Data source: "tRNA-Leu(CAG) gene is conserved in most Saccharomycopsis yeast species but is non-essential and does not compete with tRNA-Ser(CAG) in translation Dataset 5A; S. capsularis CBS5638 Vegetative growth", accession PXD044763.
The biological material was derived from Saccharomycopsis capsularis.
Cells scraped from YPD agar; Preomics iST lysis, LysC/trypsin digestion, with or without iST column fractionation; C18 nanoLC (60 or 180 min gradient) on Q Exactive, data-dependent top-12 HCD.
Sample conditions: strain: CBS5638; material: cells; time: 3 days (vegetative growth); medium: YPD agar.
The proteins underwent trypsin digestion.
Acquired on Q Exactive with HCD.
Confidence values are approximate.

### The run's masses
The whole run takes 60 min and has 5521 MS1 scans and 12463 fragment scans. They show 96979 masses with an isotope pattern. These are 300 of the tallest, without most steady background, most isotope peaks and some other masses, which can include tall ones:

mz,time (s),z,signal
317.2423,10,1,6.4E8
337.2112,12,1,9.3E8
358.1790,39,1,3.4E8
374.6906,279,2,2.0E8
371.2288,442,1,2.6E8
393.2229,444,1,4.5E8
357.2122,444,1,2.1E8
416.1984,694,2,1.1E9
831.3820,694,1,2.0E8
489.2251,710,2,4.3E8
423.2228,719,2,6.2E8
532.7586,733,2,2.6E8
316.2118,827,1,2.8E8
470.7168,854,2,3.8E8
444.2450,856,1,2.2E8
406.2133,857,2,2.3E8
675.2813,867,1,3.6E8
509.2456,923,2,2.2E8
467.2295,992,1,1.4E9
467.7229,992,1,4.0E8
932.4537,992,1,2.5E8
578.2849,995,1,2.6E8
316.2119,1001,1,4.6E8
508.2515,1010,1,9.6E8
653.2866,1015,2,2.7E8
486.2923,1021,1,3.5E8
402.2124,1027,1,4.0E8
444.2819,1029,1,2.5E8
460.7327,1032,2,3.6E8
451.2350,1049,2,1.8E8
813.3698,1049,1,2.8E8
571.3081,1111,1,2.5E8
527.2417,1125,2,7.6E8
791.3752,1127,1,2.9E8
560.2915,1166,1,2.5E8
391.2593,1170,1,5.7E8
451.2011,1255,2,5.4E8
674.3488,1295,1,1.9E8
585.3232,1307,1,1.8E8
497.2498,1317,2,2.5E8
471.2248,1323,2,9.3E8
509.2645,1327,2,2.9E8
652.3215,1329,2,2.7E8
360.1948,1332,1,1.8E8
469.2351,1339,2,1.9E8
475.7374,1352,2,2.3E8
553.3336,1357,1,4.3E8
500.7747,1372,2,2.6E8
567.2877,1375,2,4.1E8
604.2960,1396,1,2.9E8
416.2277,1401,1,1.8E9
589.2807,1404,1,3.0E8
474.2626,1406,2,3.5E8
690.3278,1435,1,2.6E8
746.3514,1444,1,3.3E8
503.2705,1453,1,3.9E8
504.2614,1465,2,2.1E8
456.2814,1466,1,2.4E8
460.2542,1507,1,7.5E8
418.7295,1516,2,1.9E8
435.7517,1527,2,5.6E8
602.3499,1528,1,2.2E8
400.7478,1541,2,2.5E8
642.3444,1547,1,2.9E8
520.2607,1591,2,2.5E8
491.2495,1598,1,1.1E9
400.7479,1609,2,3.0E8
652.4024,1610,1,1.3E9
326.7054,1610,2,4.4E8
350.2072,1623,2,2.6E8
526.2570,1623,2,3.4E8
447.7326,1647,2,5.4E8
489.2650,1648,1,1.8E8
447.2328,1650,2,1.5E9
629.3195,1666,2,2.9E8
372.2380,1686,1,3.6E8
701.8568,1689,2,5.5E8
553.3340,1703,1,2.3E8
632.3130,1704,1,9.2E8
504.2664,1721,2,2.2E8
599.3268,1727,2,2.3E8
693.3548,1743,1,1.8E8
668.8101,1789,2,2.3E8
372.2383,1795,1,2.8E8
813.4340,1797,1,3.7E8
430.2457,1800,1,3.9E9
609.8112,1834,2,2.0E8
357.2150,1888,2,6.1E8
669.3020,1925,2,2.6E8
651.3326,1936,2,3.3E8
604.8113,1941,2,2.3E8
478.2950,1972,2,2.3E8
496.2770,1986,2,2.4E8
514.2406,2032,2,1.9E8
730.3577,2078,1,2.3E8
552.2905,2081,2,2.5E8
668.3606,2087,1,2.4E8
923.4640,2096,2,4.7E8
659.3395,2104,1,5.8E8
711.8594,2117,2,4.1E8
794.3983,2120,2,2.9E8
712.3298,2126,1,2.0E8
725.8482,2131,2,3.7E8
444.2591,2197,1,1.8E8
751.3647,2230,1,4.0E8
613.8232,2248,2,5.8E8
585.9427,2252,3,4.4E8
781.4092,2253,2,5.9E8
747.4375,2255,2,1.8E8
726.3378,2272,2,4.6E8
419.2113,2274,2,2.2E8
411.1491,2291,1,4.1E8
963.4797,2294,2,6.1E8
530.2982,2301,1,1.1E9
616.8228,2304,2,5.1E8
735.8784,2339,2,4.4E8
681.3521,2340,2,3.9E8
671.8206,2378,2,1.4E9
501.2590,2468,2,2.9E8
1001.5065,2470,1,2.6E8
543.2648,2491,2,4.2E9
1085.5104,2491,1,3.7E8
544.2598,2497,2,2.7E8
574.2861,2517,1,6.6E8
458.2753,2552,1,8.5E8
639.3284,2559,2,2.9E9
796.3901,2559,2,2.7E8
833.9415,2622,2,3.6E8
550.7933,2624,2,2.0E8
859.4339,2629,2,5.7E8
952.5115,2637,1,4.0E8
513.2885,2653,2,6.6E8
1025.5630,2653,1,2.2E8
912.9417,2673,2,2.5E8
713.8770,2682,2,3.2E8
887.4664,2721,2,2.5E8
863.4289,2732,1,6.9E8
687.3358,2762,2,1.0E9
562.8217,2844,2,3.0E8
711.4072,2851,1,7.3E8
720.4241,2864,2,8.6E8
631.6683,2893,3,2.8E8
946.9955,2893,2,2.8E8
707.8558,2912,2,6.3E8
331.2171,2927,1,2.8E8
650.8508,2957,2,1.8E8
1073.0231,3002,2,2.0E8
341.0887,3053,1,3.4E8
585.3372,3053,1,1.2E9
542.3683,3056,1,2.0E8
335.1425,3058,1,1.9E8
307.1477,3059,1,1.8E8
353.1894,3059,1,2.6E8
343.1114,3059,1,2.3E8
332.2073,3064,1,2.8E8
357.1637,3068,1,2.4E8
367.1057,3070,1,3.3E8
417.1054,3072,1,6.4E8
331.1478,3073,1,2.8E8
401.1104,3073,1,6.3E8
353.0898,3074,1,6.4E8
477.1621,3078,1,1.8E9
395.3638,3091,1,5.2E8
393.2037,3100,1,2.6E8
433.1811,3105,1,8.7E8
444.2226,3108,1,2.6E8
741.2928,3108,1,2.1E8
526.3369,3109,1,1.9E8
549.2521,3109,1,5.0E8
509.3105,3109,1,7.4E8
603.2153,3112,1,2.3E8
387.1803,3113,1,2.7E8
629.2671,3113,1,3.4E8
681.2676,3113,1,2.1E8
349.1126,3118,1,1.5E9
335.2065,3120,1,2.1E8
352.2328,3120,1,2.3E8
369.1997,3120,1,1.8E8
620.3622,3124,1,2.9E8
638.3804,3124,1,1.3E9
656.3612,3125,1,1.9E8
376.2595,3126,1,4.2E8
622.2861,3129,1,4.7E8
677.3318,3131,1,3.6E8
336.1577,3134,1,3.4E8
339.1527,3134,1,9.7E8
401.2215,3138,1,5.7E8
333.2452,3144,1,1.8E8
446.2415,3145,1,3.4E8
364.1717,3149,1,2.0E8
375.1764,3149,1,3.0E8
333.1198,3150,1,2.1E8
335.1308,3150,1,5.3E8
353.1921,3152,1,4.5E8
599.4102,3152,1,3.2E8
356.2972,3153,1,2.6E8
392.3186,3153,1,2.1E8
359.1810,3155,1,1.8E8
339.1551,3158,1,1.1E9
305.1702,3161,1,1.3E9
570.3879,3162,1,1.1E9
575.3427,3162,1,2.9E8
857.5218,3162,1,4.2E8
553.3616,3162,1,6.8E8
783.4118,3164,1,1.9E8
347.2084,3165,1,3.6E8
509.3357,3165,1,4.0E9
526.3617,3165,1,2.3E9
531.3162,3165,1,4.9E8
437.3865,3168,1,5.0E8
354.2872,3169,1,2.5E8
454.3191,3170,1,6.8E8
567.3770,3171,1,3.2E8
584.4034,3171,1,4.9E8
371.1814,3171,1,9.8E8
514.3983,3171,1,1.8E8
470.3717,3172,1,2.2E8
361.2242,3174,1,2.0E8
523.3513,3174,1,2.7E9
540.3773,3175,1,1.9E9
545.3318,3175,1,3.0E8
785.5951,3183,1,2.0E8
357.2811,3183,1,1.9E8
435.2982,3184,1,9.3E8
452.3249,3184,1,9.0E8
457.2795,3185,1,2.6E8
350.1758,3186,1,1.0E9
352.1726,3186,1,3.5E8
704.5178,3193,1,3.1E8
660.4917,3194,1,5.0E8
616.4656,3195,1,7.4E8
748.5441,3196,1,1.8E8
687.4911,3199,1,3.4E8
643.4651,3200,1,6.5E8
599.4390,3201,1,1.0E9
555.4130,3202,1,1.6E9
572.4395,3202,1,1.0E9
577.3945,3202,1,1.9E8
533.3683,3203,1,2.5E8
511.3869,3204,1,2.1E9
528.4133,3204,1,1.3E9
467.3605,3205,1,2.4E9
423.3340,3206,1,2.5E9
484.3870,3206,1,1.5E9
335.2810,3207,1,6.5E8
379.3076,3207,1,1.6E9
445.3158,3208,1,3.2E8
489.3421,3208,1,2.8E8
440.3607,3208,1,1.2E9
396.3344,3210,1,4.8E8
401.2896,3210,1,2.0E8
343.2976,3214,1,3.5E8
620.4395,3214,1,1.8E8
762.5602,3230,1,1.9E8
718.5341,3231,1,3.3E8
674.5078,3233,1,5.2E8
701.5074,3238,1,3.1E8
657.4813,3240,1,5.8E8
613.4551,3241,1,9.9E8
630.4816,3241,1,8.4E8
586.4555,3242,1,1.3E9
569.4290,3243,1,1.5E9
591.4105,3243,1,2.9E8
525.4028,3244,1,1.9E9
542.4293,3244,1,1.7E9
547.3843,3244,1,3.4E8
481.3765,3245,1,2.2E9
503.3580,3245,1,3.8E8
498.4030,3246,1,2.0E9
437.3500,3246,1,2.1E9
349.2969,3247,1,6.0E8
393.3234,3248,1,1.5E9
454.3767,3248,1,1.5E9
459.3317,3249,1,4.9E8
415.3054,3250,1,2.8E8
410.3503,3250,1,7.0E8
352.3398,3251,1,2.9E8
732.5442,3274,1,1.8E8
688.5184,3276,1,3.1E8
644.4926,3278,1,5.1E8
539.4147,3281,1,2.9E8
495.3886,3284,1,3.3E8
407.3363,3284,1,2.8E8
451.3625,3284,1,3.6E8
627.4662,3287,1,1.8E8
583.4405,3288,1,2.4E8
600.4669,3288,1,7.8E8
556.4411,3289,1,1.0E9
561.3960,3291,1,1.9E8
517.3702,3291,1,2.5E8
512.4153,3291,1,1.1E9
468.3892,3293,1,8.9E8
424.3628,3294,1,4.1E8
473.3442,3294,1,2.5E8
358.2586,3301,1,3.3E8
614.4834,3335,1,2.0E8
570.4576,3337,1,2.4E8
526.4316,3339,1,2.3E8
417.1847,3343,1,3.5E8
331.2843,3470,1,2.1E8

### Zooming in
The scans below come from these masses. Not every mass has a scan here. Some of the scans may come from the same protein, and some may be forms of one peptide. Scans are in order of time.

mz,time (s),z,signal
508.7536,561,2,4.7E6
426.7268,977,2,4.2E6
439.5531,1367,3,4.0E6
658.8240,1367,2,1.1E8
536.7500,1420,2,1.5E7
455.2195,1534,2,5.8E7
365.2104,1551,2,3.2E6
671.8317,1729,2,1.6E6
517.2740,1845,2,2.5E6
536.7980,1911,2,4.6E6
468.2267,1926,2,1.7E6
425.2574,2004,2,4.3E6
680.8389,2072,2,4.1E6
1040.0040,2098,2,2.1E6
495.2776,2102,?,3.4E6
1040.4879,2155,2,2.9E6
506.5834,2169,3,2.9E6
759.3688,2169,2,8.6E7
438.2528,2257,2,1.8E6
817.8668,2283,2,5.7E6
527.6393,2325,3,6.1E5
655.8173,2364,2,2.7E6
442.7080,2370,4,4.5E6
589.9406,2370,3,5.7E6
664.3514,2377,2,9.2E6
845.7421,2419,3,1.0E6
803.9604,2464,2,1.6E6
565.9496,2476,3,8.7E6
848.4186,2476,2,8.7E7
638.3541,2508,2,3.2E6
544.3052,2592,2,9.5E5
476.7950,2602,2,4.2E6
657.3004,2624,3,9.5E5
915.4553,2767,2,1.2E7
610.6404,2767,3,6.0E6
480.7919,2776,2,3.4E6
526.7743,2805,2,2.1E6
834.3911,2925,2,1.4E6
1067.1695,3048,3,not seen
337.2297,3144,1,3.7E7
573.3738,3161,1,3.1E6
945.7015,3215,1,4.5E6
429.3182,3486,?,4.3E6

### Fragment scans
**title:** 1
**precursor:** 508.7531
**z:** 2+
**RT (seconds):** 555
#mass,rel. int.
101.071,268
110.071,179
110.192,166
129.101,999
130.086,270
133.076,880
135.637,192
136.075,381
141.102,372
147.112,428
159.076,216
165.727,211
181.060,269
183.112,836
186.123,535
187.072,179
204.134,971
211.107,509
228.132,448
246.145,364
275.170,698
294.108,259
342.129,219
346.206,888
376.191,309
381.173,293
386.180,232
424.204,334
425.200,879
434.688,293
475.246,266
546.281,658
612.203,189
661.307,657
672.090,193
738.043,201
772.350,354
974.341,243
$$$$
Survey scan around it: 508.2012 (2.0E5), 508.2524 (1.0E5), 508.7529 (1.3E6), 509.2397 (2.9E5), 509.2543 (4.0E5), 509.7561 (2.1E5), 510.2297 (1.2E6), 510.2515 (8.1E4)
Matches:
- LNQDAEAAGK (prob. 0.99)
From: Polyadenylate-binding protein (DASC09_002680, A0AAV5QDP0, Saccharomycopsis crataegensis)
Matched peaks:
y1-H2O	129.101
y2	204.134
y4	346.206
y3	275.170
y6	546.281
y7	661.307
y2-H2O	186.123
b2-NH3	211.107
b2	228.132
y1	147.112
y8-NH3	772.350
y1-NH3	130.086
Q immonium	101.071
y5	475.246
y8-H2O²⁺	386.180
internal-DA-CO	159.076
internal-DA	187.072

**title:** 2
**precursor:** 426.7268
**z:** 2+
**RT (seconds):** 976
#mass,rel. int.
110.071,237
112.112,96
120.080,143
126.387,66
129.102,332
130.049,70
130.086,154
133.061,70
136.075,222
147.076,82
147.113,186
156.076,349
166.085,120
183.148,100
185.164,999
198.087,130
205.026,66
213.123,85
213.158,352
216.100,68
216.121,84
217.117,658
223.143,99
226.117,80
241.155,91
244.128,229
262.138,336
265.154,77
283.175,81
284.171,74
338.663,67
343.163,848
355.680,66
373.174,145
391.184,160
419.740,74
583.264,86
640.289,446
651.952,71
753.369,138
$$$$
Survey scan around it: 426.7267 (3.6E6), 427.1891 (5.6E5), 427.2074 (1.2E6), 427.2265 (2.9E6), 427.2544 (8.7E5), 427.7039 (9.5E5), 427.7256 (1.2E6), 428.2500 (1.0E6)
Matches: not identified

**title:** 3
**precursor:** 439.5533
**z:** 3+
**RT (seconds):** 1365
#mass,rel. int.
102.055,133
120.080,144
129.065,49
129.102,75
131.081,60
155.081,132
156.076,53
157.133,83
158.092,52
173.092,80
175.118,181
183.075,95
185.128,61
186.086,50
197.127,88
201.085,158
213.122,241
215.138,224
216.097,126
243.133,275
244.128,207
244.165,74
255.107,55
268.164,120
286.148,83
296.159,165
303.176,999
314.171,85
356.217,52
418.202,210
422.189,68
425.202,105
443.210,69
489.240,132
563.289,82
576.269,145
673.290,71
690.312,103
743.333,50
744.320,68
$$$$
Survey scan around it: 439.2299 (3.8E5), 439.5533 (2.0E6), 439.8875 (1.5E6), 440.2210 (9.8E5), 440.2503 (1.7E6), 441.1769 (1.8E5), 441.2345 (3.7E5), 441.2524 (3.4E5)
Matches:
- EAIEIANSADQR (prob. 0.99)
From: Hsp70 family ATPase (DASC09_040250, A0AAV5QP65, Saccharomycopsis crataegensis)
Matched peaks:
y2	303.176
internal-IE	243.133
internal-IE-CO	215.138
y3	418.202
y1	175.118
b3-H2O	296.159
b2	201.085
y5	576.269
a1	102.055
y4	489.240
b4-H2O	425.202
y6	690.312
b2-H2O	183.075
b3	314.171
y2-NH3	286.148
internal-AI-CO	157.133
a2	173.092
y6-NH3	673.290
b4	443.210
y7-NH3	744.320
internal-AI	185.128
y1-NH3	158.092
internal-IEI	356.217
internal-AN	186.086
y7-H2O	743.333

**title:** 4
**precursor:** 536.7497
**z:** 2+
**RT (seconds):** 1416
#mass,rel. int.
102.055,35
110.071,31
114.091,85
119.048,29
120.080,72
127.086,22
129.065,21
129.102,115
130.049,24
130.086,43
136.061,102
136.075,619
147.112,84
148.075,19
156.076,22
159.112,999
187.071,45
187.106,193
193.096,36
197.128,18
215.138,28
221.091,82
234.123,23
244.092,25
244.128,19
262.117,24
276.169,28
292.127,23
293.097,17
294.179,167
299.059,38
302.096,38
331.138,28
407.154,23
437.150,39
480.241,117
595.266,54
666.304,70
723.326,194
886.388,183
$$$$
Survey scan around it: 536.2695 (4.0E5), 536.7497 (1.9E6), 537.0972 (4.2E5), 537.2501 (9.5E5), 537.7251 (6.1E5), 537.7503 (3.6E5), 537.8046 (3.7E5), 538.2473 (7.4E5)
Matches: none found

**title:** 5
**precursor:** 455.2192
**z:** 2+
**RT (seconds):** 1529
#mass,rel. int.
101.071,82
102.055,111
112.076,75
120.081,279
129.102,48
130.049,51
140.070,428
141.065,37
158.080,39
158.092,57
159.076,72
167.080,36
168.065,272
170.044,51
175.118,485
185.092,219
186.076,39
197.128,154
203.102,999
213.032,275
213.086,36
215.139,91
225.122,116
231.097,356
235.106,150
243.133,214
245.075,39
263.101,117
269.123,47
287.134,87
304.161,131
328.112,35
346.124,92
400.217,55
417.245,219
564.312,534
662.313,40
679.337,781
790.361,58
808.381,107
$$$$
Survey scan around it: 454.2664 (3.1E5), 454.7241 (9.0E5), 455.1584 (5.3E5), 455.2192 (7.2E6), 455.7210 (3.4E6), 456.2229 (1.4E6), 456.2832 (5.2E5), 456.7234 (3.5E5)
Matches:
- TEDFLER (prob. 0.99)
From: RP21 (DASC09_045360, A0AAV5QR40, Saccharomycopsis crataegensis)
Matched peaks:
a2	203.102
y5	679.337
y4	564.312
y1	175.118
b2	231.097
F immonium	120.081
y3	417.245
internal-LE	243.133
internal-DF-CO	235.106
y2	304.161
internal-DF	263.101
internal-LE-H2O	225.122
E immonium	102.055
y6	808.381
b3	346.124
internal-LE-CO	215.139
y2-NH3	287.134
y1-NH3	158.092
y3-NH3	400.217
y5-NH3	662.313
internal-ED	245.075
b2-H2O	213.086
b3-H2O	328.112

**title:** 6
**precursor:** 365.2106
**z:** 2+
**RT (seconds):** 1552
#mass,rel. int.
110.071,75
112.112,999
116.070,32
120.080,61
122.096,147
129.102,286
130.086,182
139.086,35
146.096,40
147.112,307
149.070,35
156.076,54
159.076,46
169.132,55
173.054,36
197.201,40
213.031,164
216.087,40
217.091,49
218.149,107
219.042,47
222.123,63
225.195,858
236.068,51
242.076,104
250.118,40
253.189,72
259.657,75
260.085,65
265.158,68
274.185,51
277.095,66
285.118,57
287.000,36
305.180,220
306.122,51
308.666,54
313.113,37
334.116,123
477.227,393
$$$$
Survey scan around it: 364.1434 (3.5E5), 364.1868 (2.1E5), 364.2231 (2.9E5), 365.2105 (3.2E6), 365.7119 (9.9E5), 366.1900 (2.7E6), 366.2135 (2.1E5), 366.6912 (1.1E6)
Matches:
- (+26)-LIGDSAK (prob. 0.80)
From: a variant or close relative of Hsp70 family chaperone (DASC09_012550, A0AAV5QHI8, Saccharomycopsis crataegensis), if the peptide is right
Matched peaks:
a1	112.112
a2	225.195
y5	477.227
y1	147.112
y1-H2O	129.102
y3	305.180
y1-NH3	130.086
y2	218.149
internal-GDS-H2O	242.076
b2	253.189
internal-GDS	260.085
internal-SA	159.076
internal-GD	173.054

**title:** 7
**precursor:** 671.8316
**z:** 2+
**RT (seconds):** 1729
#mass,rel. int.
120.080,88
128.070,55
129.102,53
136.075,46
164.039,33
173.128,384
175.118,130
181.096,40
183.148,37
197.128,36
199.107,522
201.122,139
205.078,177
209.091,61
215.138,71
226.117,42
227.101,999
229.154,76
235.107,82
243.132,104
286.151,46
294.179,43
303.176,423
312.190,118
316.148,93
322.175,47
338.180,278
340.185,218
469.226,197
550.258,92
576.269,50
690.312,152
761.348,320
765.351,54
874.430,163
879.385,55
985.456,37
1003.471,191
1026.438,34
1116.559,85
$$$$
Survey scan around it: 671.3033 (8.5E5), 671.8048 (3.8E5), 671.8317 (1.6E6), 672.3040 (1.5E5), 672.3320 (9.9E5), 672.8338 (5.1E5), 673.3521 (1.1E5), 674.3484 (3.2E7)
Compared with scan 3, this peptide measures about 26.01 Da heavier. The peaks in common include that scan's y1, y2, y5 and y6. Shifted by that mass: scan 3's b2 to 227.101, b3 to 340.185, b4 to 469.226.
Matches:
- (+26)-EAIEIANSADQR (prob. 0.85)
From: Hsp70 family ATPase (DASC09_040250, A0AAV5QP65, Saccharomycopsis crataegensis)
Matched peaks:
b2	227.101
a2	199.107
y2	303.176
y7	761.348
b3	340.185
b4	469.226
y9	1003.471
y8	874.430
y6	690.312
y1	175.118
a3	312.190
internal-IE	243.132
y10	1116.559
internal-IE-CO	215.138
b2-H2O	209.091
a1	128.070
y5	576.269
b3-H2O	322.175
y2-NH3	286.151
y9-H2O	985.456

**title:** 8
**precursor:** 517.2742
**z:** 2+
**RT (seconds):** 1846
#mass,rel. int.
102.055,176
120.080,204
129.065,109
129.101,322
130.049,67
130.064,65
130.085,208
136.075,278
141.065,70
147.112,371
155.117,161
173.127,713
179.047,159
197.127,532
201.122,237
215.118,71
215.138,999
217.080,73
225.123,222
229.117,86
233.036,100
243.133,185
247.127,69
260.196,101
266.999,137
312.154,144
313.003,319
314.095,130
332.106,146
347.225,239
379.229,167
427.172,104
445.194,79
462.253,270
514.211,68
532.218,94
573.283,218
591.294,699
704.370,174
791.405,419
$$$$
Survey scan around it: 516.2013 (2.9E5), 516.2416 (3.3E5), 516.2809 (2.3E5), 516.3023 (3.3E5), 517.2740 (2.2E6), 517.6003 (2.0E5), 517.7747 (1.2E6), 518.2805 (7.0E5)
Matches:
- ELSIEDSIK (prob. 0.99)
From: tRNA acetyltransferase (DASC09_001630, A0AAV5QDH7, Saccharomycopsis crataegensis)
Matched peaks:
a2	215.138
internal-LS-CO	173.127
y5	591.294
y7	791.405
y1	147.112
y1-H2O	129.101
y4	462.253
y3	347.225
internal-LS	201.122
b2-H2O	225.123
y5-H2O	573.283
y1-NH3	130.085
b2	243.133
a1	102.055
y6	704.370
internal-EDS	332.106
b3-H2O	312.154
internal-EDS-H2O	314.095
y2	260.196

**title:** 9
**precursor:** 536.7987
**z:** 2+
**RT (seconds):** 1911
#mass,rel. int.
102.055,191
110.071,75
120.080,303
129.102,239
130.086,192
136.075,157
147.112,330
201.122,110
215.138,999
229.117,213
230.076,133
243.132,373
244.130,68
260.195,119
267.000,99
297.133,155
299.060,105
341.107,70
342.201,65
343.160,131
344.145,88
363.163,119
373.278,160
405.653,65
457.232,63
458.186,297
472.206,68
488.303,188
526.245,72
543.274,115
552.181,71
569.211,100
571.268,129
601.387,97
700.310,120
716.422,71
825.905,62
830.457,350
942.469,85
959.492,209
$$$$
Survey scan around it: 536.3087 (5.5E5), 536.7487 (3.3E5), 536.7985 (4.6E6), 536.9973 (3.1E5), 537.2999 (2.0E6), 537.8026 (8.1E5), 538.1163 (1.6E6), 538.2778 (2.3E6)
Matches: unassigned

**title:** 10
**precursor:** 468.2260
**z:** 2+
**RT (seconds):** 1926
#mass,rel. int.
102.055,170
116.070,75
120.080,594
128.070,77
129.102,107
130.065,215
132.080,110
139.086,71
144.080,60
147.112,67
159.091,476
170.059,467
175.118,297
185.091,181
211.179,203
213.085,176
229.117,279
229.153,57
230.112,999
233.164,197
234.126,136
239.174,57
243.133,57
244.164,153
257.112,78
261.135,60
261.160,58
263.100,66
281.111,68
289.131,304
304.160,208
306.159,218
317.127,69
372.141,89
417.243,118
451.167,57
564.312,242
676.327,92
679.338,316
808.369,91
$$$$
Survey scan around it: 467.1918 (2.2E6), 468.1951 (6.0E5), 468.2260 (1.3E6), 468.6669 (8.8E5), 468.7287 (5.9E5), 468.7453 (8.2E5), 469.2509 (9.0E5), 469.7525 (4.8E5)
Relative to scan 5, this peptide measures about 26.01 Da heavier. Shared peaks include that scan's y1, y2, y3, y4 and y5. Moved by the same mass: scan 5's b2 to 257.112, b3 to 372.141.
Matches:
- (+26)-TEDFLER (prob. 0.85)
From: RP21 (DASC09_045360, A0AAV5QR40, Saccharomycopsis crataegensis)
Matched peaks:
F immonium	120.080
y5	679.338
y1	175.118
a2	229.117
y4	564.312
y2	304.160
E immonium	102.055
y3	417.243
b3	372.141
b2	257.112
b1	128.070

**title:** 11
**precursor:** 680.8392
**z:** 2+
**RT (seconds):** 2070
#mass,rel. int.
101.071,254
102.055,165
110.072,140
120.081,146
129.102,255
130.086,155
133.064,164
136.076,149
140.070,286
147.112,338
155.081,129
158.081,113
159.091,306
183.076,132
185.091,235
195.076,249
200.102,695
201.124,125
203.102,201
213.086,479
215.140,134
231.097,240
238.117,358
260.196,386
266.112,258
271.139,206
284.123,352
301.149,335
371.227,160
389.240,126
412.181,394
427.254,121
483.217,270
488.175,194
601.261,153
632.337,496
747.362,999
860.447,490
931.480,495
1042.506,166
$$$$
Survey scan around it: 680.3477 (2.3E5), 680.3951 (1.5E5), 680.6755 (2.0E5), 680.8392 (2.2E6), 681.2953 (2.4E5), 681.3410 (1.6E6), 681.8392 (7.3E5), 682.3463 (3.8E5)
Matches:
- ETAQAIN(deam)GWELK (prob. 0.99)
From: YL17 (DASC09_023310, A0AAV5QJZ2, Saccharomycopsis crataegensis)
Matched peaks:
y6	747.362
internal-AQ	200.102
y5	632.337
y8	931.480
y7	860.447
b2-H2O	213.086
b4-H2O	412.181
y2	260.196
b3-H2O	284.123
y1	147.112
internal-TAQ	301.149
W immonium	159.091
b5-H2O	483.217
y1-H2O	129.102
Q immonium	101.071
b2	231.097
internal-AQA	271.139
a2	203.102
internal-N(deam)GWE	488.175
y9-NH3	1042.506
a1	102.055
y3-H2O	371.227
y1-NH3	130.086
y3	389.240

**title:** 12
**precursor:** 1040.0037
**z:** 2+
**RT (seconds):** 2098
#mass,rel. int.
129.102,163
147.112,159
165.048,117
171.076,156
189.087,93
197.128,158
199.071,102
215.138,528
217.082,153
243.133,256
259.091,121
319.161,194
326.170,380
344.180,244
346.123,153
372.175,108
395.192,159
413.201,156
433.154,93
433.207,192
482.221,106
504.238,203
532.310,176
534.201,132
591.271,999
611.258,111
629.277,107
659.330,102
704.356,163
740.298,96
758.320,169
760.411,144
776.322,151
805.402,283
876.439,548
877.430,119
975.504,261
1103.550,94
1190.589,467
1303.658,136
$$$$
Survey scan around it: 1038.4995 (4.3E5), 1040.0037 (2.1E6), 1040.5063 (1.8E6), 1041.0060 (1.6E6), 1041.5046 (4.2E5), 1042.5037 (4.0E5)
Matches:
- EITSSEEISQVATISANGDK (prob. 0.99)
From: Chaperone ATPase (DASC09_038760, A0AAV5QPB2, Saccharomycopsis crataegensis)
Matched peaks:
y6	591.271
y9	876.439
a2	215.138
y12	1190.589
b3-H2O	326.170
y8	805.402
y10	975.504
b2	243.133
b3	344.180
y5	504.238
y3	319.161
y4	433.207
b7-H2O	758.320
y7	704.356
y1-H2O	129.102
y1	147.112
internal-TS-H2O	171.076
b4-H2O	413.201
internal-SE	217.082
internal-SEE	346.123
b7	776.322
internal-EE	259.091
internal-EEI	372.175
b6-H2O	629.277
internal-SE-H2O	199.071
y11	1103.550
internal-TS	189.087
internal-SSEE	433.154

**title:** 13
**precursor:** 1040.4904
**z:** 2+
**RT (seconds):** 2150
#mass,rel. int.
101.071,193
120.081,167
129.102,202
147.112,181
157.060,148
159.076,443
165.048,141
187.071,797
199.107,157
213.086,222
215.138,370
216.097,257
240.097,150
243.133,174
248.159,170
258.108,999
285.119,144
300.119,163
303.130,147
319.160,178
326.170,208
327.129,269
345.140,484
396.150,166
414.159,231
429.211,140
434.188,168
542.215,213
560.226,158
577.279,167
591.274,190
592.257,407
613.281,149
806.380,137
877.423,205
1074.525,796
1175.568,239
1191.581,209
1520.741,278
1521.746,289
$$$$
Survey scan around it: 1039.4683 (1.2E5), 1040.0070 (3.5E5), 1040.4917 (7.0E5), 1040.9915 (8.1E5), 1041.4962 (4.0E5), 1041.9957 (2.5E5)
Against scan 12, this peptide measures about 0.97 Da heavier. Recurring here: scan 12's b2, y1 and y3. Shifted by that mass: that scan's y4 to 434.188, y6 to 592.257, y8 to 806.380, y9 to 877.423, y12 to 1191.581.
Matches:
- EITSSEEISQVATISAN(deam)GDK (prob. 0.90)
From: Chaperone ATPase (DASC09_038760, A0AAV5QPB2, Saccharomycopsis crataegensis)
Matched peaks:
y6	592.257
a2	215.138
y12	1191.581
b3-H2O	326.170
y9	877.423
y1-H2O	129.102
Q immonium	101.071
y1	147.112
y3	319.160
b2	243.133
y4	434.188
y8	806.380

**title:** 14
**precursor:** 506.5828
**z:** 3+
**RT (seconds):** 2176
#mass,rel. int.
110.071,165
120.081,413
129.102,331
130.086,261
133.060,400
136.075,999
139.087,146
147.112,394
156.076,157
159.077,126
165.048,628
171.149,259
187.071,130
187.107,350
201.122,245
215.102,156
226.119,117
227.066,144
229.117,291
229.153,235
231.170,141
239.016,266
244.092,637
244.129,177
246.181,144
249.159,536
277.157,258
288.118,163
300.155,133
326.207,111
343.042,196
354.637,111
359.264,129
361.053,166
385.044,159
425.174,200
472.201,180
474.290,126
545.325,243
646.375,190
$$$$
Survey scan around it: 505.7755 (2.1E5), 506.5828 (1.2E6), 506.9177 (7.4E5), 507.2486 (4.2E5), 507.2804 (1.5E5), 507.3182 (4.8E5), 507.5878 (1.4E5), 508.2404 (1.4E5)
Matches:
- DQLDVDADTADLVK (prob. 0.99)
From: Ribosomal 40S subunit protein S17B (DASC09_033100, A0AAV5QN69, Saccharomycopsis crataegensis)
Matched peaks:
b2	244.092
y1	147.112
y1-H2O	129.102
y1-NH3	130.086
y5	545.325
y2-NH3	229.153
y6	646.375
b4	472.201
internal-ADT	288.118
y2	246.181
b2-NH3	227.066
internal-ADL	300.155
y3	359.264
y4	474.290

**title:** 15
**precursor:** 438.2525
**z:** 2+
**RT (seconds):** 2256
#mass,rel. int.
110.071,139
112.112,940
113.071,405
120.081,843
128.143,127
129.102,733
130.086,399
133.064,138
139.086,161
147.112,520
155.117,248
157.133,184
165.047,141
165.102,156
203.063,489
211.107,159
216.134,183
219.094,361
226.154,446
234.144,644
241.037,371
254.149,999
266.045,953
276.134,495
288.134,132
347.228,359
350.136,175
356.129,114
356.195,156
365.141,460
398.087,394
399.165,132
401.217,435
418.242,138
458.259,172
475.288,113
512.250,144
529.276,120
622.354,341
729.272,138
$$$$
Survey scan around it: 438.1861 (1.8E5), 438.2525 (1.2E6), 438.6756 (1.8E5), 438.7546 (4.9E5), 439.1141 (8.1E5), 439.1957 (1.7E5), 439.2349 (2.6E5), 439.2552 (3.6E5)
Matches:
- (+26)-INFQLSK (prob. 0.85)
From: RP21 (DASC09_045360, A0AAV5QR40, Saccharomycopsis crataegensis)
Matched peaks:
b2	254.149
a1	112.112
F immonium	120.081
y1-H2O	129.102
y2	234.144
y1	147.112
internal-FQ	276.134
a2	226.154
b3	401.217
y1-NH3	130.086
y3	347.228
y5	622.354
y2-H2O	216.134
y4-NH3	458.259
b4-NH3	512.250
b4	529.276
y4	475.288

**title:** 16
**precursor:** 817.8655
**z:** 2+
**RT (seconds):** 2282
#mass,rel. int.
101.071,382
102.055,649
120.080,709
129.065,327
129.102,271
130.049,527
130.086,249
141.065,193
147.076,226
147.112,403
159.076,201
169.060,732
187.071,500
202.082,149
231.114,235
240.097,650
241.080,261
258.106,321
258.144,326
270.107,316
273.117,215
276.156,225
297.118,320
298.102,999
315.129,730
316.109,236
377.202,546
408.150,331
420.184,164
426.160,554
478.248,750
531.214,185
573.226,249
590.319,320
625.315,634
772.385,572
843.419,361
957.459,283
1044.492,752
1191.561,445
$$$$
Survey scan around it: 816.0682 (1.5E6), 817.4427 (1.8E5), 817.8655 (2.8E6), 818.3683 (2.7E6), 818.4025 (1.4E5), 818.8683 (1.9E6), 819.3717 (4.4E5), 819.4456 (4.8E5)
Matches: none found

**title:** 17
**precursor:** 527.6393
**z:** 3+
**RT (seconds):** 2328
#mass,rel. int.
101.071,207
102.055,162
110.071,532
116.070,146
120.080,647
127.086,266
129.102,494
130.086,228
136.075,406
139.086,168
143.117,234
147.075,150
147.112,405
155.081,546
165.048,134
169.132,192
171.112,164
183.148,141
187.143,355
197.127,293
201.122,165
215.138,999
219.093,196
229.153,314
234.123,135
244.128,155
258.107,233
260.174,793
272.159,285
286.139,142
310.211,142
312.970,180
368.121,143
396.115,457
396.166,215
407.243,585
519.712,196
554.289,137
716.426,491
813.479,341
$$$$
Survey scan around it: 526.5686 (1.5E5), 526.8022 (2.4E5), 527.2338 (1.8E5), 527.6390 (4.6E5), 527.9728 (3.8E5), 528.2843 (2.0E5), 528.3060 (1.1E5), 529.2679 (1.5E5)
Matches:
- AAVQDGILPGGGTALLK (prob. 0.90)
From: Chaperone ATPase (DASC09_038760, A0AAV5QPB2, Saccharomycopsis crataegensis)
Matched peaks:
y9²⁺	407.243
y1-H2O	129.102
y8	716.426
y1	147.112
y3²⁺	187.143
y9	813.479
y1-NH3	130.086
Q immonium	101.071

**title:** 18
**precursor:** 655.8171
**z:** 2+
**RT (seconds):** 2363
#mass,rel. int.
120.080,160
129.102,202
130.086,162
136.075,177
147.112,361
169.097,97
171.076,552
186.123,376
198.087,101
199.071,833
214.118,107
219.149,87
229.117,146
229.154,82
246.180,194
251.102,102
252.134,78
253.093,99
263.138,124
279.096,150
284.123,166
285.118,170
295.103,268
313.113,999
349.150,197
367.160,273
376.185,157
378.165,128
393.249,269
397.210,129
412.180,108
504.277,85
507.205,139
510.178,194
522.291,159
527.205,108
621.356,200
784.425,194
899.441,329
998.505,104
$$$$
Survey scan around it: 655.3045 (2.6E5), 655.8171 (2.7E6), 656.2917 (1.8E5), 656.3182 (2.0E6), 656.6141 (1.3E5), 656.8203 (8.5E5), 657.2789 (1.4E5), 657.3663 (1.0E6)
Matches:
- (+26)-DGNVDYVEFVK (prob. 0.90)
From: Mlc1 protein (DASC09_010830, A0AAV5QG77, Saccharomycopsis crataegensis)
Matched peaks:
b3	313.113
b2	199.071
a2	171.076
internal-NV-CO	186.123
y1	147.112
y7	899.441
y3	393.249
b3-H2O	295.103
y1-H2O	129.102
y5	621.356
y6	784.425
y2	246.180
b5-NH3	510.178
Y immonium	136.075
a3	285.118
y1-NH3	130.086
F immonium	120.080
y4	522.291
internal-VEF	376.185
internal-DY	279.096
internal-VE	229.117
internal-DYVE	507.205
internal-VDY	378.165
internal-YV	263.138
b5	527.205
b4	412.180
internal-NV	214.118
y8	998.505
internal-DY-CO	251.102
y4-H2O	504.277
y2-NH3	229.154

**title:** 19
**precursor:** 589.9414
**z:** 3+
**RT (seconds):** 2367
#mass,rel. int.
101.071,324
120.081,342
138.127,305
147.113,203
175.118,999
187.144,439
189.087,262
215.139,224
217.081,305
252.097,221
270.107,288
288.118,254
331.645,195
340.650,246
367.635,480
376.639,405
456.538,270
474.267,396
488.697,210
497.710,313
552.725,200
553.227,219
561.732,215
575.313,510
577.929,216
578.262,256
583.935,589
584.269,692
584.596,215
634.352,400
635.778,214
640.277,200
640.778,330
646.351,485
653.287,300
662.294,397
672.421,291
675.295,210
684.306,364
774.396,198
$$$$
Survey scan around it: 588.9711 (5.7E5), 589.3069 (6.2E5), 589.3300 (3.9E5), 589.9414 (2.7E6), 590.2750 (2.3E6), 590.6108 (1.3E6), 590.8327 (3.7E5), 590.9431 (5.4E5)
Matches:
- EGTIPTDLEQATGLER with a potassium ion in place of a proton (+37.956 Da); the site is not settled (prob. 0.90)
From: Cytochrome c oxidase subunit 4, mitochondrial (DASC09_053770, A0AAV5QT49, Saccharomycopsis crataegensis)
Matched peaks:
y1	175.118
precursor-NH3³⁺	584.269
precursor-H2O³⁺	583.935
y5	575.313
y6	646.351
y4	474.267
y12²⁺	684.306
Q immonium	101.071
b3-H2O	270.107
b3	288.118
y11²⁺	635.778
y12-H2O²⁺	675.295
y7	774.396

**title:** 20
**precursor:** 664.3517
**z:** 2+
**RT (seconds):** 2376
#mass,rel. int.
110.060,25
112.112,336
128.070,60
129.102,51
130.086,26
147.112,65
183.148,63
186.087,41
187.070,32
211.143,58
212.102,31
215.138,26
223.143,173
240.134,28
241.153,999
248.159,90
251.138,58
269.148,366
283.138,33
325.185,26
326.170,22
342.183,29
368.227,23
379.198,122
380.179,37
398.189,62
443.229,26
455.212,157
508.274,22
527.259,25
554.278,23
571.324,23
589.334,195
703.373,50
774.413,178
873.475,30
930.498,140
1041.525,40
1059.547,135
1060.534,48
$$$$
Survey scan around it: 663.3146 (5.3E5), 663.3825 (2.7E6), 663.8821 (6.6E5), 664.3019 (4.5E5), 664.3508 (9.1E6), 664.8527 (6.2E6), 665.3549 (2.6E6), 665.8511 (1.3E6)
Matches:
- (+26)-ELEGVANPIMTK (prob. 0.85)
From: Hsp70 family chaperone (DASC09_012550, A0AAV5QHI8, Saccharomycopsis crataegensis)
Matched peaks:
a2	241.153
b2	269.148
y5	589.334
y7	774.413
b4	455.212
y9	930.498
y10	1059.547
y3	379.198
y2	248.159
y1	147.112
internal-PI-CO	183.148
b3	398.189
a1	128.070
internal-PI	211.143
b2-H2O	251.138
y1-H2O	129.102
y6	703.373
internal-AN	186.087
y10-H2O	1041.525
b3-H2O	380.179
internal-ANP	283.138
internal-EG	187.070
internal-NP	212.102
y8	873.475
internal-PIM	342.183
internal-PIMT	443.229
internal-NPI	325.185
y1-NH3	130.086
b5	554.278
y5-H2O	571.324

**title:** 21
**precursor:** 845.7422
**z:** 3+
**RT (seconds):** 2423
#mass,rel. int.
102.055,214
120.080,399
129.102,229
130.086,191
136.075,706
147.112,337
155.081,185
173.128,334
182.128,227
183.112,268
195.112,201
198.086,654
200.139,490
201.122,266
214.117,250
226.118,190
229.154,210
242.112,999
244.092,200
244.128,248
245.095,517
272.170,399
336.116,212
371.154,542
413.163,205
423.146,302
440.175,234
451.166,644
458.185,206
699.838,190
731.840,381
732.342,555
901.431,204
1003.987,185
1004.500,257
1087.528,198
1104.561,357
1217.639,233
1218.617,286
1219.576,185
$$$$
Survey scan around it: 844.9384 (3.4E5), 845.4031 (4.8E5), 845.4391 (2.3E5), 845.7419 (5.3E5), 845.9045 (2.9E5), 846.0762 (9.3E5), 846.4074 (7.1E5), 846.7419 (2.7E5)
Matches:
- (+26)-TNESAGDGTTSATVLGHSIFTESVK (prob. 0.40)
From: Chaperone ATPase (DASC09_038760, A0AAV5QPB2, Saccharomycopsis crataegensis), if the peptide is right
Matched peaks:
b2	242.112
b3	371.154
F immonium	120.080
y10	1104.561
y1	147.112
a2	214.117
b4-H2O	440.175
y11	1217.639
y1-H2O	129.102
E immonium	102.055
y2-NH3	229.154
b4	458.185
internal-AGD	244.092
y10-NH3	1087.528
y1-NH3	130.086

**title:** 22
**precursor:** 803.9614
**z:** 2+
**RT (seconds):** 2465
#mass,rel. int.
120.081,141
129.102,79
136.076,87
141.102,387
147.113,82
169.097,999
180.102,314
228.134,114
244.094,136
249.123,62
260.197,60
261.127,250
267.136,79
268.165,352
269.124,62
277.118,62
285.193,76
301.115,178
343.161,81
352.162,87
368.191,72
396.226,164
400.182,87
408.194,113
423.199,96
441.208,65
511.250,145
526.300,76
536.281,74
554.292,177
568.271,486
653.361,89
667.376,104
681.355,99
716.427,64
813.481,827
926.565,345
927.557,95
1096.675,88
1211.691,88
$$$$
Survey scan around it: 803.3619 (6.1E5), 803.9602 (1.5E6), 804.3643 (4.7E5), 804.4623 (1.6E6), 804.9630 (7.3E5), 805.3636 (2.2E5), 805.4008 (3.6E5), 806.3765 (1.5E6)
Against scan 17, this peptide measures about 26.01 Da heavier. Shared peaks include scan 17's y1, y8 and y9.
Matches:
- (+26)-AAVQDGILPGGGTALLK (prob. 0.90)
From: Chaperone ATPase (DASC09_038760, A0AAV5QPB2, Saccharomycopsis crataegensis)
Matched peaks:
b2	169.097
y9	813.481
b6	568.271
a2	141.102
b3	268.165
y10	926.565
internal-QDG	301.115
b4	396.226
b5	511.250
internal-QD	244.094
internal-VQ	228.134
b7	681.355
a7	653.361
y12	1096.675
y13	1211.691
internal-VQDG	400.182
y1	147.113
internal-VQD	343.161
y1-H2O	129.102
internal-PGGGTA	441.208
y8	716.427
internal-PGGG	269.124
y2	260.197

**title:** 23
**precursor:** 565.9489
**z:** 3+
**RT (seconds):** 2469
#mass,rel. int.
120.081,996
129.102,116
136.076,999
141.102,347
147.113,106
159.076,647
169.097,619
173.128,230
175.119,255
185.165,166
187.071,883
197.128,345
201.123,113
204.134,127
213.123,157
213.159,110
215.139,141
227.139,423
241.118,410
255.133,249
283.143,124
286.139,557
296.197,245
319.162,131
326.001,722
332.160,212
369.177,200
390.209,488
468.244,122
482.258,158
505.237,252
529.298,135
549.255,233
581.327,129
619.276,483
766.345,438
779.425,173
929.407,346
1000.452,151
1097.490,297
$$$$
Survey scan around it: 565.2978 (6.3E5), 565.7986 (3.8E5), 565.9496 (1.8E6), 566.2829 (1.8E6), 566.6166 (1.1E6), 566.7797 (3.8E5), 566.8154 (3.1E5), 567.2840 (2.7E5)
Matches:
- DAVITVPAYFNDSQR (prob. 0.99)
From: Hsp70 family chaperone (DASC09_012550, A0AAV5QHI8, Saccharomycopsis crataegensis)
Matched peaks:
Y immonium	136.076
F immonium	120.081
b2	187.071
a2	159.076
internal-PA	169.097
b3	286.139
y3	390.209
y5	619.276
y6	766.345
internal-PA-CO	141.102
y7	929.407
internal-VP	197.128
y9	1097.490
y1	175.119
y4	505.237
y9²⁺	549.255
internal-TV-CO	173.128
internal-PAY	332.160
internal-VI-CO	185.165
b5-H2O	482.258
y8	1000.452
internal-IT	215.139
b6-H2O	581.327
internal-TV	201.123
internal-VI	213.159

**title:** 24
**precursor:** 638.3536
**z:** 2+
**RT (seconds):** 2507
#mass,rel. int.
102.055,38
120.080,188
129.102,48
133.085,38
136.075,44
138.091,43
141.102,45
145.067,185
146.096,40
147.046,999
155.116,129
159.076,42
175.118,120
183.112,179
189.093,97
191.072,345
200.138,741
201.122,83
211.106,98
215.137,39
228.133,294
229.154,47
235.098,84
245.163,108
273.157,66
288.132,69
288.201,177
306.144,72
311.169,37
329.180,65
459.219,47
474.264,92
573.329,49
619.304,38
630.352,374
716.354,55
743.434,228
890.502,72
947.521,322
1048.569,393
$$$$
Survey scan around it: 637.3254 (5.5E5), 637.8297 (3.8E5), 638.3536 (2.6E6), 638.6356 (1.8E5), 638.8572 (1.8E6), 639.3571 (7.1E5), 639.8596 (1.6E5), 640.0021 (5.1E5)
Matches:
- NLTGFIGVGELR (prob. 0.99)
From: Mlc1 protein (DASC09_010830, A0AAV5QG77, Saccharomycopsis crataegensis)
Matched peaks:
a2	200.138
y10	1048.569
y6	630.352
y9	947.521
b2	228.133
y7	743.434
F immonium	120.080
y2	288.201
y1	175.118
b2-NH3	211.106
y4	474.264
y8	890.502
internal-TGF	306.144
internal-TGF-H2O	288.132
b3	329.180
y5	573.329
internal-TG	159.076
internal-LT	215.137
E immonium	102.055
b3-H2O	311.169

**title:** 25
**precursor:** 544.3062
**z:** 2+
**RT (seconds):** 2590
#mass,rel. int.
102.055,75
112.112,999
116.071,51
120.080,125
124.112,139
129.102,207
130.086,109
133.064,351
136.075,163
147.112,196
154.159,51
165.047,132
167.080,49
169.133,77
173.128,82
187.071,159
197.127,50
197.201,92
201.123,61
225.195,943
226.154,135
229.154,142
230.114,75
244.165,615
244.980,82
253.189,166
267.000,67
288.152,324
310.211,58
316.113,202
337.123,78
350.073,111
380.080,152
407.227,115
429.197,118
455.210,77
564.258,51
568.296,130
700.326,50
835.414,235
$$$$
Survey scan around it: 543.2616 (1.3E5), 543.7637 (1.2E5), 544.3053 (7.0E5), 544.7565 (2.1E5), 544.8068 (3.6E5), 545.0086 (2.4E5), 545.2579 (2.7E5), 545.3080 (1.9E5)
Matches:
- (+26)-LLGEELYPK (prob. 0.90)
From: Polyadenylate-binding protein (DASC09_002680, A0AAV5QDP0, Saccharomycopsis crataegensis)
Matched peaks:
a1	112.112
a2	225.195
y2	244.165
y7	835.414
y1-H2O	129.102
internal-GEE	316.113
y1	147.112
b2	253.189
Y immonium	136.075
internal-GE	187.071
y2-H2O	226.154
b5	568.296
internal-LGEE	429.197
y3	407.227
y1-NH3	130.086
E immonium	102.055
b3	310.211

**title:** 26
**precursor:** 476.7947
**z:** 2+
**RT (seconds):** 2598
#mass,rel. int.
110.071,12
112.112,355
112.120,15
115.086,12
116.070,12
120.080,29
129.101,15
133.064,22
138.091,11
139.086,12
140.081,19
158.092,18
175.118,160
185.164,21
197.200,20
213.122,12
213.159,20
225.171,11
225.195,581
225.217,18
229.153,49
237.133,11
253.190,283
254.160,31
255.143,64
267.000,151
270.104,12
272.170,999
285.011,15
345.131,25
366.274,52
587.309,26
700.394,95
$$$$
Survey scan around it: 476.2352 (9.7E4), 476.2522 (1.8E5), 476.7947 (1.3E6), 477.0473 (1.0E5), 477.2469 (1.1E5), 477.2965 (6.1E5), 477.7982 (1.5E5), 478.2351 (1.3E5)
Matches:
- (+26)-LIIVTDPR (prob. 0.90)
From: Small ribosomal subunit protein uS2 (RPS0, A0AAV5QVG1, Saccharomycopsis crataegensis)
Matched peaks:
y2	272.170
a2	225.195
a1	112.112
b2	253.190
y1	175.118
y6	700.394
y2-NH3	255.143
b3	366.274
y2-H2O	254.160
y5	587.309
internal-IV-CO	185.164
internal-IV	213.159
y1-NH3	158.092

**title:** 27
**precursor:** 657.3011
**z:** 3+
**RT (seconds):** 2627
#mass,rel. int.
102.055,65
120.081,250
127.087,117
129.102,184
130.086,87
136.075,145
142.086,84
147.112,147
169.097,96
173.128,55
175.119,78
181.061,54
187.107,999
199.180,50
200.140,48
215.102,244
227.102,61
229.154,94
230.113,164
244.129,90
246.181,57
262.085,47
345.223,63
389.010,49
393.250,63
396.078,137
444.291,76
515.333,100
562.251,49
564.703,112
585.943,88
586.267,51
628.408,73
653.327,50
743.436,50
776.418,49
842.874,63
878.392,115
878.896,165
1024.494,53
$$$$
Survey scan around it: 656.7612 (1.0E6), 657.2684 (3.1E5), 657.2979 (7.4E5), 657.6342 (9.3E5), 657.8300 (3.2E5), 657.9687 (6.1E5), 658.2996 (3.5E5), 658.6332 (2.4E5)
Matches:
- DVAGC(cam)DEAKEEIMEFVK (prob. 0.90)
From: M-AAA protease subunit (DASC09_030380, A0AAV5QNH4, Saccharomycopsis crataegensis)
Matched peaks:
a2	187.107
F immonium	120.081
b2	215.102
y1-H2O	129.102
y15²⁺ iso1	878.896
y1	147.112
y15²⁺	878.392
y2-NH3	229.154
y1-NH3	130.086
E immonium	102.055
y14²⁺	842.874
y3	393.250
y2	246.181
y8	1024.494
y5	653.327
y14³⁺	562.251
internal-AK	200.140

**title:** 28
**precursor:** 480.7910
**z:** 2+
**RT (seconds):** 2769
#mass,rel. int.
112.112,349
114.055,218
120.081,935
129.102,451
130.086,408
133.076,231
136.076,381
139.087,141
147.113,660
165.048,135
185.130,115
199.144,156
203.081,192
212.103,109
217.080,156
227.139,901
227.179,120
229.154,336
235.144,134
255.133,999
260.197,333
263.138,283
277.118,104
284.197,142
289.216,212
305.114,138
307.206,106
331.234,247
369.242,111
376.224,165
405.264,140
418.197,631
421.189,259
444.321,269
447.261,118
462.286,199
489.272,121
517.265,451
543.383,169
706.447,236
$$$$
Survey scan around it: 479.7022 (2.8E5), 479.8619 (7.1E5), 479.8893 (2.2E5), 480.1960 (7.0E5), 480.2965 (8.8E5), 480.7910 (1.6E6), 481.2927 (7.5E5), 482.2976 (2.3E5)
Matches:
- (+26)-LDYVLALK (prob. 0.90)
From: RP21 (DASC09_045360, A0AAV5QR40, Saccharomycopsis crataegensis)
Matched peaks:
b2	255.133
a2	227.139
y1	147.113
b3	418.197
y1-H2O	129.102
b4	517.265
y1-NH3	130.086
Y immonium	136.076
a1	112.112
y2	260.197
internal-YV	263.138
y4	444.321
y3	331.234
y6	706.447
y5	543.383
internal-YVL	376.224
internal-VLA	284.197
internal-YV-CO	235.144
a4	489.272
internal-YVLA	447.261
internal-LA	185.130

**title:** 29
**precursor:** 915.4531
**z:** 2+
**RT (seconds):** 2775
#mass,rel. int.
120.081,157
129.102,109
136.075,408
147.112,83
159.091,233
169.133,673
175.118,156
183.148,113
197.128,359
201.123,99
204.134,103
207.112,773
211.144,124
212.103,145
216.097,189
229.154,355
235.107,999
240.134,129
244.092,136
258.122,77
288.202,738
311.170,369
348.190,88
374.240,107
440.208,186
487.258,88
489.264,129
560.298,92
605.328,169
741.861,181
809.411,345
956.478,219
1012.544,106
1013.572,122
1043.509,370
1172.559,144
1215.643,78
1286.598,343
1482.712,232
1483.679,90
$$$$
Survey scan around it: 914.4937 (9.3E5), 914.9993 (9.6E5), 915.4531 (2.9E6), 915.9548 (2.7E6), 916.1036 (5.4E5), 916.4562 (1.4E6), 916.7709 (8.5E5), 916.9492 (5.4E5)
Matches:
- AYLPVNESFGFTTDLR (prob. 0.99)
From: Elongation factor 2 (DASC09_040460, A0AAV5QQ82, Saccharomycopsis crataegensis)
Matched peaks:
b2	235.107
a2	207.112
y2	288.202
internal-PV-CO	169.133
Y immonium	136.075
y9	1043.509
internal-PVN	311.170
internal-PV	197.128
y7	809.411
y11	1286.598
y13	1482.712
y8	956.478
internal-NE-CO	216.097
y13²⁺	741.861
y5	605.328
F immonium	120.081
y1	175.118
y10	1172.559
internal-NE	244.092
internal-LP	211.144
internal-LP-CO	183.148
b3	348.190

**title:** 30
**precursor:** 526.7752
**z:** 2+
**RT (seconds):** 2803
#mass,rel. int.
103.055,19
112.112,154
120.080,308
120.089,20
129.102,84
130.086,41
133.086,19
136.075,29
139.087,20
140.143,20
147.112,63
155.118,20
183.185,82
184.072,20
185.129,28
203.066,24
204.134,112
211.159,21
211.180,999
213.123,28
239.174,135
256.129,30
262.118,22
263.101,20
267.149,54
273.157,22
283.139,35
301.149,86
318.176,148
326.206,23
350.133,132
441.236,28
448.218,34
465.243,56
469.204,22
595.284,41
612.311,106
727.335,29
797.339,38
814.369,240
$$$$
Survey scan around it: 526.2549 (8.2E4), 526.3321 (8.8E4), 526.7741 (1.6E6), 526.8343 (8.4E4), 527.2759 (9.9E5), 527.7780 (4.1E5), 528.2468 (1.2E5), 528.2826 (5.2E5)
Matches:
- (+26)-LVSDFFNGK (prob. 0.85)
From: a variant or close relative of Hsp70 family chaperone (DASC09_012550, A0AAV5QHI8, Saccharomycopsis crataegensis)
Matched peaks:
a2	211.180
F immonium	120.080
y7	814.369
a1	112.112
y3	318.176
b2	239.174
internal-SDF	350.133
y2	204.134
y5	612.311
y3-NH3	301.149
y1-H2O	129.102
y1	147.112
y4	465.243
y1-NH3	130.086
y5-NH3	595.284
y7-NH3	797.339
y4-NH3	448.218
y6	727.335
b4	441.236
internal-SD	203.066
b3	326.206
internal-FN	262.118
internal-DF	263.101

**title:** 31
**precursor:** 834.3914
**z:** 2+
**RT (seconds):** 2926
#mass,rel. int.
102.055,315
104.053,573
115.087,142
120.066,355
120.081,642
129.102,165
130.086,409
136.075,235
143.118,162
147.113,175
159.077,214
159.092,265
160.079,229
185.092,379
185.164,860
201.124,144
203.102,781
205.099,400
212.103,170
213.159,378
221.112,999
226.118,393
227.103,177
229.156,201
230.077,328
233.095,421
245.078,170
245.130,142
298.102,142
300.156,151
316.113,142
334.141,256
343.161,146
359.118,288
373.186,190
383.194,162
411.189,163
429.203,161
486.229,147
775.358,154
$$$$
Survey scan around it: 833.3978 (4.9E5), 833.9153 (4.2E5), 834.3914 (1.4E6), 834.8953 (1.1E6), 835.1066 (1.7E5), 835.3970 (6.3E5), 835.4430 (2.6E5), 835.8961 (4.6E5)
Matches:
- VINDEFGIEEGLMTT (prob. 0.75)
From: Glyceraldehyde-3-phosphate dehydrogenase (DASC09_001690, A0AAV5QDP2, Saccharomycopsis crataegensis), if the peptide is right
Matched peaks:
y2	221.112
a2	185.164
y2-H2O	203.102
F immonium	120.081
M immonium	104.053
internal-MT	233.095
internal-FG	205.099
b2	213.159
y1	120.066
internal-ND	230.077
y1-H2O	102.055
internal-NDE	359.118
y3-H2O	334.141
internal-DE	245.078
b7	775.358
internal-GIE	300.156
internal-IND	343.161
internal-LM	245.130
internal-EEG-H2O	298.102
internal-EEG	316.113

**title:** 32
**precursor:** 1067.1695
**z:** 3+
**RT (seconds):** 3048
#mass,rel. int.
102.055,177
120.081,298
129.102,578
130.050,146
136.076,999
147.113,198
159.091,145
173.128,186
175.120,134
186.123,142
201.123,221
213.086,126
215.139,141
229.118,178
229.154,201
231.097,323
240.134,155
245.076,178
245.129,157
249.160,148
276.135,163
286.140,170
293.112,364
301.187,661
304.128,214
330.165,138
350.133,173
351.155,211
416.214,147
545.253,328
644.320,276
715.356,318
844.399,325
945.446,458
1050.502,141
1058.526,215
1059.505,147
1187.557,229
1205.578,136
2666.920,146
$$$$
Matches:
- KLGLDETYEGVTEVEGEYELTEAVEDGPK (prob. 0.90)
From: Ribosomal 60S subunit protein L5 (DASC09_039650, A0AAV5QNY9, Saccharomycopsis crataegensis)
Matched peaks:
Y immonium	136.076
y3	301.187
y1-H2O	129.102
y9	945.446
internal-YE	293.112
y5	545.253
y8	844.399
internal-ET	231.097
y7	715.356
y6	644.320
y11	1187.557
internal-VT	201.123
y10	1058.526
y1	147.113
internal-VT-CO	173.128
internal-DE	245.076
internal-LD	229.118
E immonium	102.055
internal-YEG	350.133
internal-GLD	286.140
y4	416.214
internal-LT	215.139
internal-VTE	330.165
b11	1205.578
internal-ET-H2O	213.086

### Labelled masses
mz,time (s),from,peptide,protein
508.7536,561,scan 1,LNQDAEAAGK,Polyadenylate-binding protein (A0AAV5QDP0)
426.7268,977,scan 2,unassigned,-
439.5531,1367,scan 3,EAIEIANSADQR,Hsp70 family ATPase (A0AAV5QP65)
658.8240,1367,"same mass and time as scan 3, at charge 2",EAIEIANSADQR,Hsp70 family ATPase (A0AAV5QP65)
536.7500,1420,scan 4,unassigned,-
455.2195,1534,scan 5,TEDFLER,RP21 (A0AAV5QR40)
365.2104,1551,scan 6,(+26)-LIGDSAK (uncertain),"a variant or close relative of Hsp70 family chaperone (A0AAV5QHI8), if the peptide is right"
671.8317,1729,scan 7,(+26)-EAIEIANSADQR,Hsp70 family ATPase (A0AAV5QP65)
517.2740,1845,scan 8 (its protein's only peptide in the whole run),ELSIEDSIK,tRNA acetyltransferase (A0AAV5QDH7) (rests on one peptide)
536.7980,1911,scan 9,unassigned,-
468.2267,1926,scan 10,(+26)-TEDFLER,RP21 (A0AAV5QR40)
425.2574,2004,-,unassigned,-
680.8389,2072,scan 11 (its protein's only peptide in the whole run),ETAQAIN(deam)GWELK,YL17 (A0AAV5QJZ2) (rests on one peptide)
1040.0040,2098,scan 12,EITSSEEISQVATISANGDK,Chaperone ATPase (A0AAV5QPB2)
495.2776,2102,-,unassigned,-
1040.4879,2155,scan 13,EITSSEEISQVATISAN(deam)GDK,Chaperone ATPase (A0AAV5QPB2)
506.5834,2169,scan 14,DQLDVDADTADLVK,Ribosomal 40S subunit protein S17B (A0AAV5QN69)
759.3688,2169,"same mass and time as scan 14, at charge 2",DQLDVDADTADLVK,Ribosomal 40S subunit protein S17B (A0AAV5QN69)
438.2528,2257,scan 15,(+26)-INFQLSK,RP21 (A0AAV5QR40)
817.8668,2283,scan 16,unassigned,-
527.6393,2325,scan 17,AAVQDGILPGGGTALLK,Chaperone ATPase (A0AAV5QPB2)
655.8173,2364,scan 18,(+26)-DGNVDYVEFVK,Mlc1 protein (A0AAV5QG77)
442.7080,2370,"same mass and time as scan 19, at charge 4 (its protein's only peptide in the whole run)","EGTIPTDLEQATGLER plus a potassium ion in place of a proton (+37.956 Da), site not determined","Cytochrome c oxidase subunit 4, mitochondrial (A0AAV5QT49) (rests on one peptide)"
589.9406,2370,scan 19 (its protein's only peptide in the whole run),"EGTIPTDLEQATGLER, carrying a potassium ion in place of a proton (+37.956 Da) at an undetermined site","Cytochrome c oxidase subunit 4, mitochondrial (A0AAV5QT49) (rests on one peptide)"
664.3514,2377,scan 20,(+26)-ELEGVANPIMTK,Hsp70 family chaperone (A0AAV5QHI8)
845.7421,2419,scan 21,(+26)-TNESAGDGTTSATVLGHSIFTESVK (only a guess),"Chaperone ATPase (A0AAV5QPB2), if the peptide is right"
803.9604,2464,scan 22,(+26)-AAVQDGILPGGGTALLK,Chaperone ATPase (A0AAV5QPB2)
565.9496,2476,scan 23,DAVITVPAYFNDSQR,Hsp70 family chaperone (A0AAV5QHI8)
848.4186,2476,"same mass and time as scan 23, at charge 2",DAVITVPAYFNDSQR,Hsp70 family chaperone (A0AAV5QHI8)
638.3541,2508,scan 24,NLTGFIGVGELR,Mlc1 protein (A0AAV5QG77)
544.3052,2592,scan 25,(+26)-LLGEELYPK,Polyadenylate-binding protein (A0AAV5QDP0)
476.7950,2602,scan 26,(+26)-LIIVTDPR,RPS0
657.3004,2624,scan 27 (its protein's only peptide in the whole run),DVAGC(cam)DEAKEEIMEFVK,M-AAA protease subunit (A0AAV5QNH4) (rests on one peptide)
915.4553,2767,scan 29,AYLPVNESFGFTTDLR,Elongation factor 2 (A0AAV5QQ82)
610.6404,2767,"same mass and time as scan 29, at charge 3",AYLPVNESFGFTTDLR,Elongation factor 2 (A0AAV5QQ82)
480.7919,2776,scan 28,(+26)-LDYVLALK,RP21 (A0AAV5QR40)
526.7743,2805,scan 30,(+26)-LVSDFFNGK,a variant or close relative of Hsp70 family chaperone (A0AAV5QHI8)
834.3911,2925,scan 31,VINDEFGIEEGLMTT (uncertain),"Glyceraldehyde-3-phosphate dehydrogenase (A0AAV5QDP2), if the peptide is right"
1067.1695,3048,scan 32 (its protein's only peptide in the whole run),KLGLDETYEGVTEVEGEYELTEAVEDGPK,Ribosomal 60S subunit protein L5 (A0AAV5QNY9) (rests on one peptide)
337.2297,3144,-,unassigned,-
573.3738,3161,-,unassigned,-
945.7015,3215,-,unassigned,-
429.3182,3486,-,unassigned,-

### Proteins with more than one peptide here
- Scans 1 and 25: 2 peptides of Polyadenylate-binding protein (DASC09_002680, A0AAV5QDP0, Saccharomycopsis crataegensis). These scans cover residues 565-573 and 580-589 of its 646 residues.
- Scans 5, 10, 15 and 28: 3 peptides of RP21 (DASC09_045360, A0AAV5QR40, Saccharomycopsis crataegensis). These scans cover residues 45-51 and 93-107 of its 187 residues.
- Scans 12, 13, 17 and 22: 2 peptides of Chaperone ATPase (DASC09_038760, A0AAV5QPB2, Saccharomycopsis crataegensis). These scans cover residues 158-177 and 427-443 of its 571 residues. Scan 21 may belong here too.
- Scans 18 and 24: 2 peptides of Mlc1 protein (DASC09_010830, A0AAV5QG77, Saccharomycopsis crataegensis). These scans cover residues 89-100 and 127-137 of its 142 residues.
- Scans 20, 23 and 30: 3 peptides of Hsp70 family chaperone (DASC09_012550, A0AAV5QHI8, Saccharomycopsis crataegensis) or of its close relatives. Scan 6 may belong here too.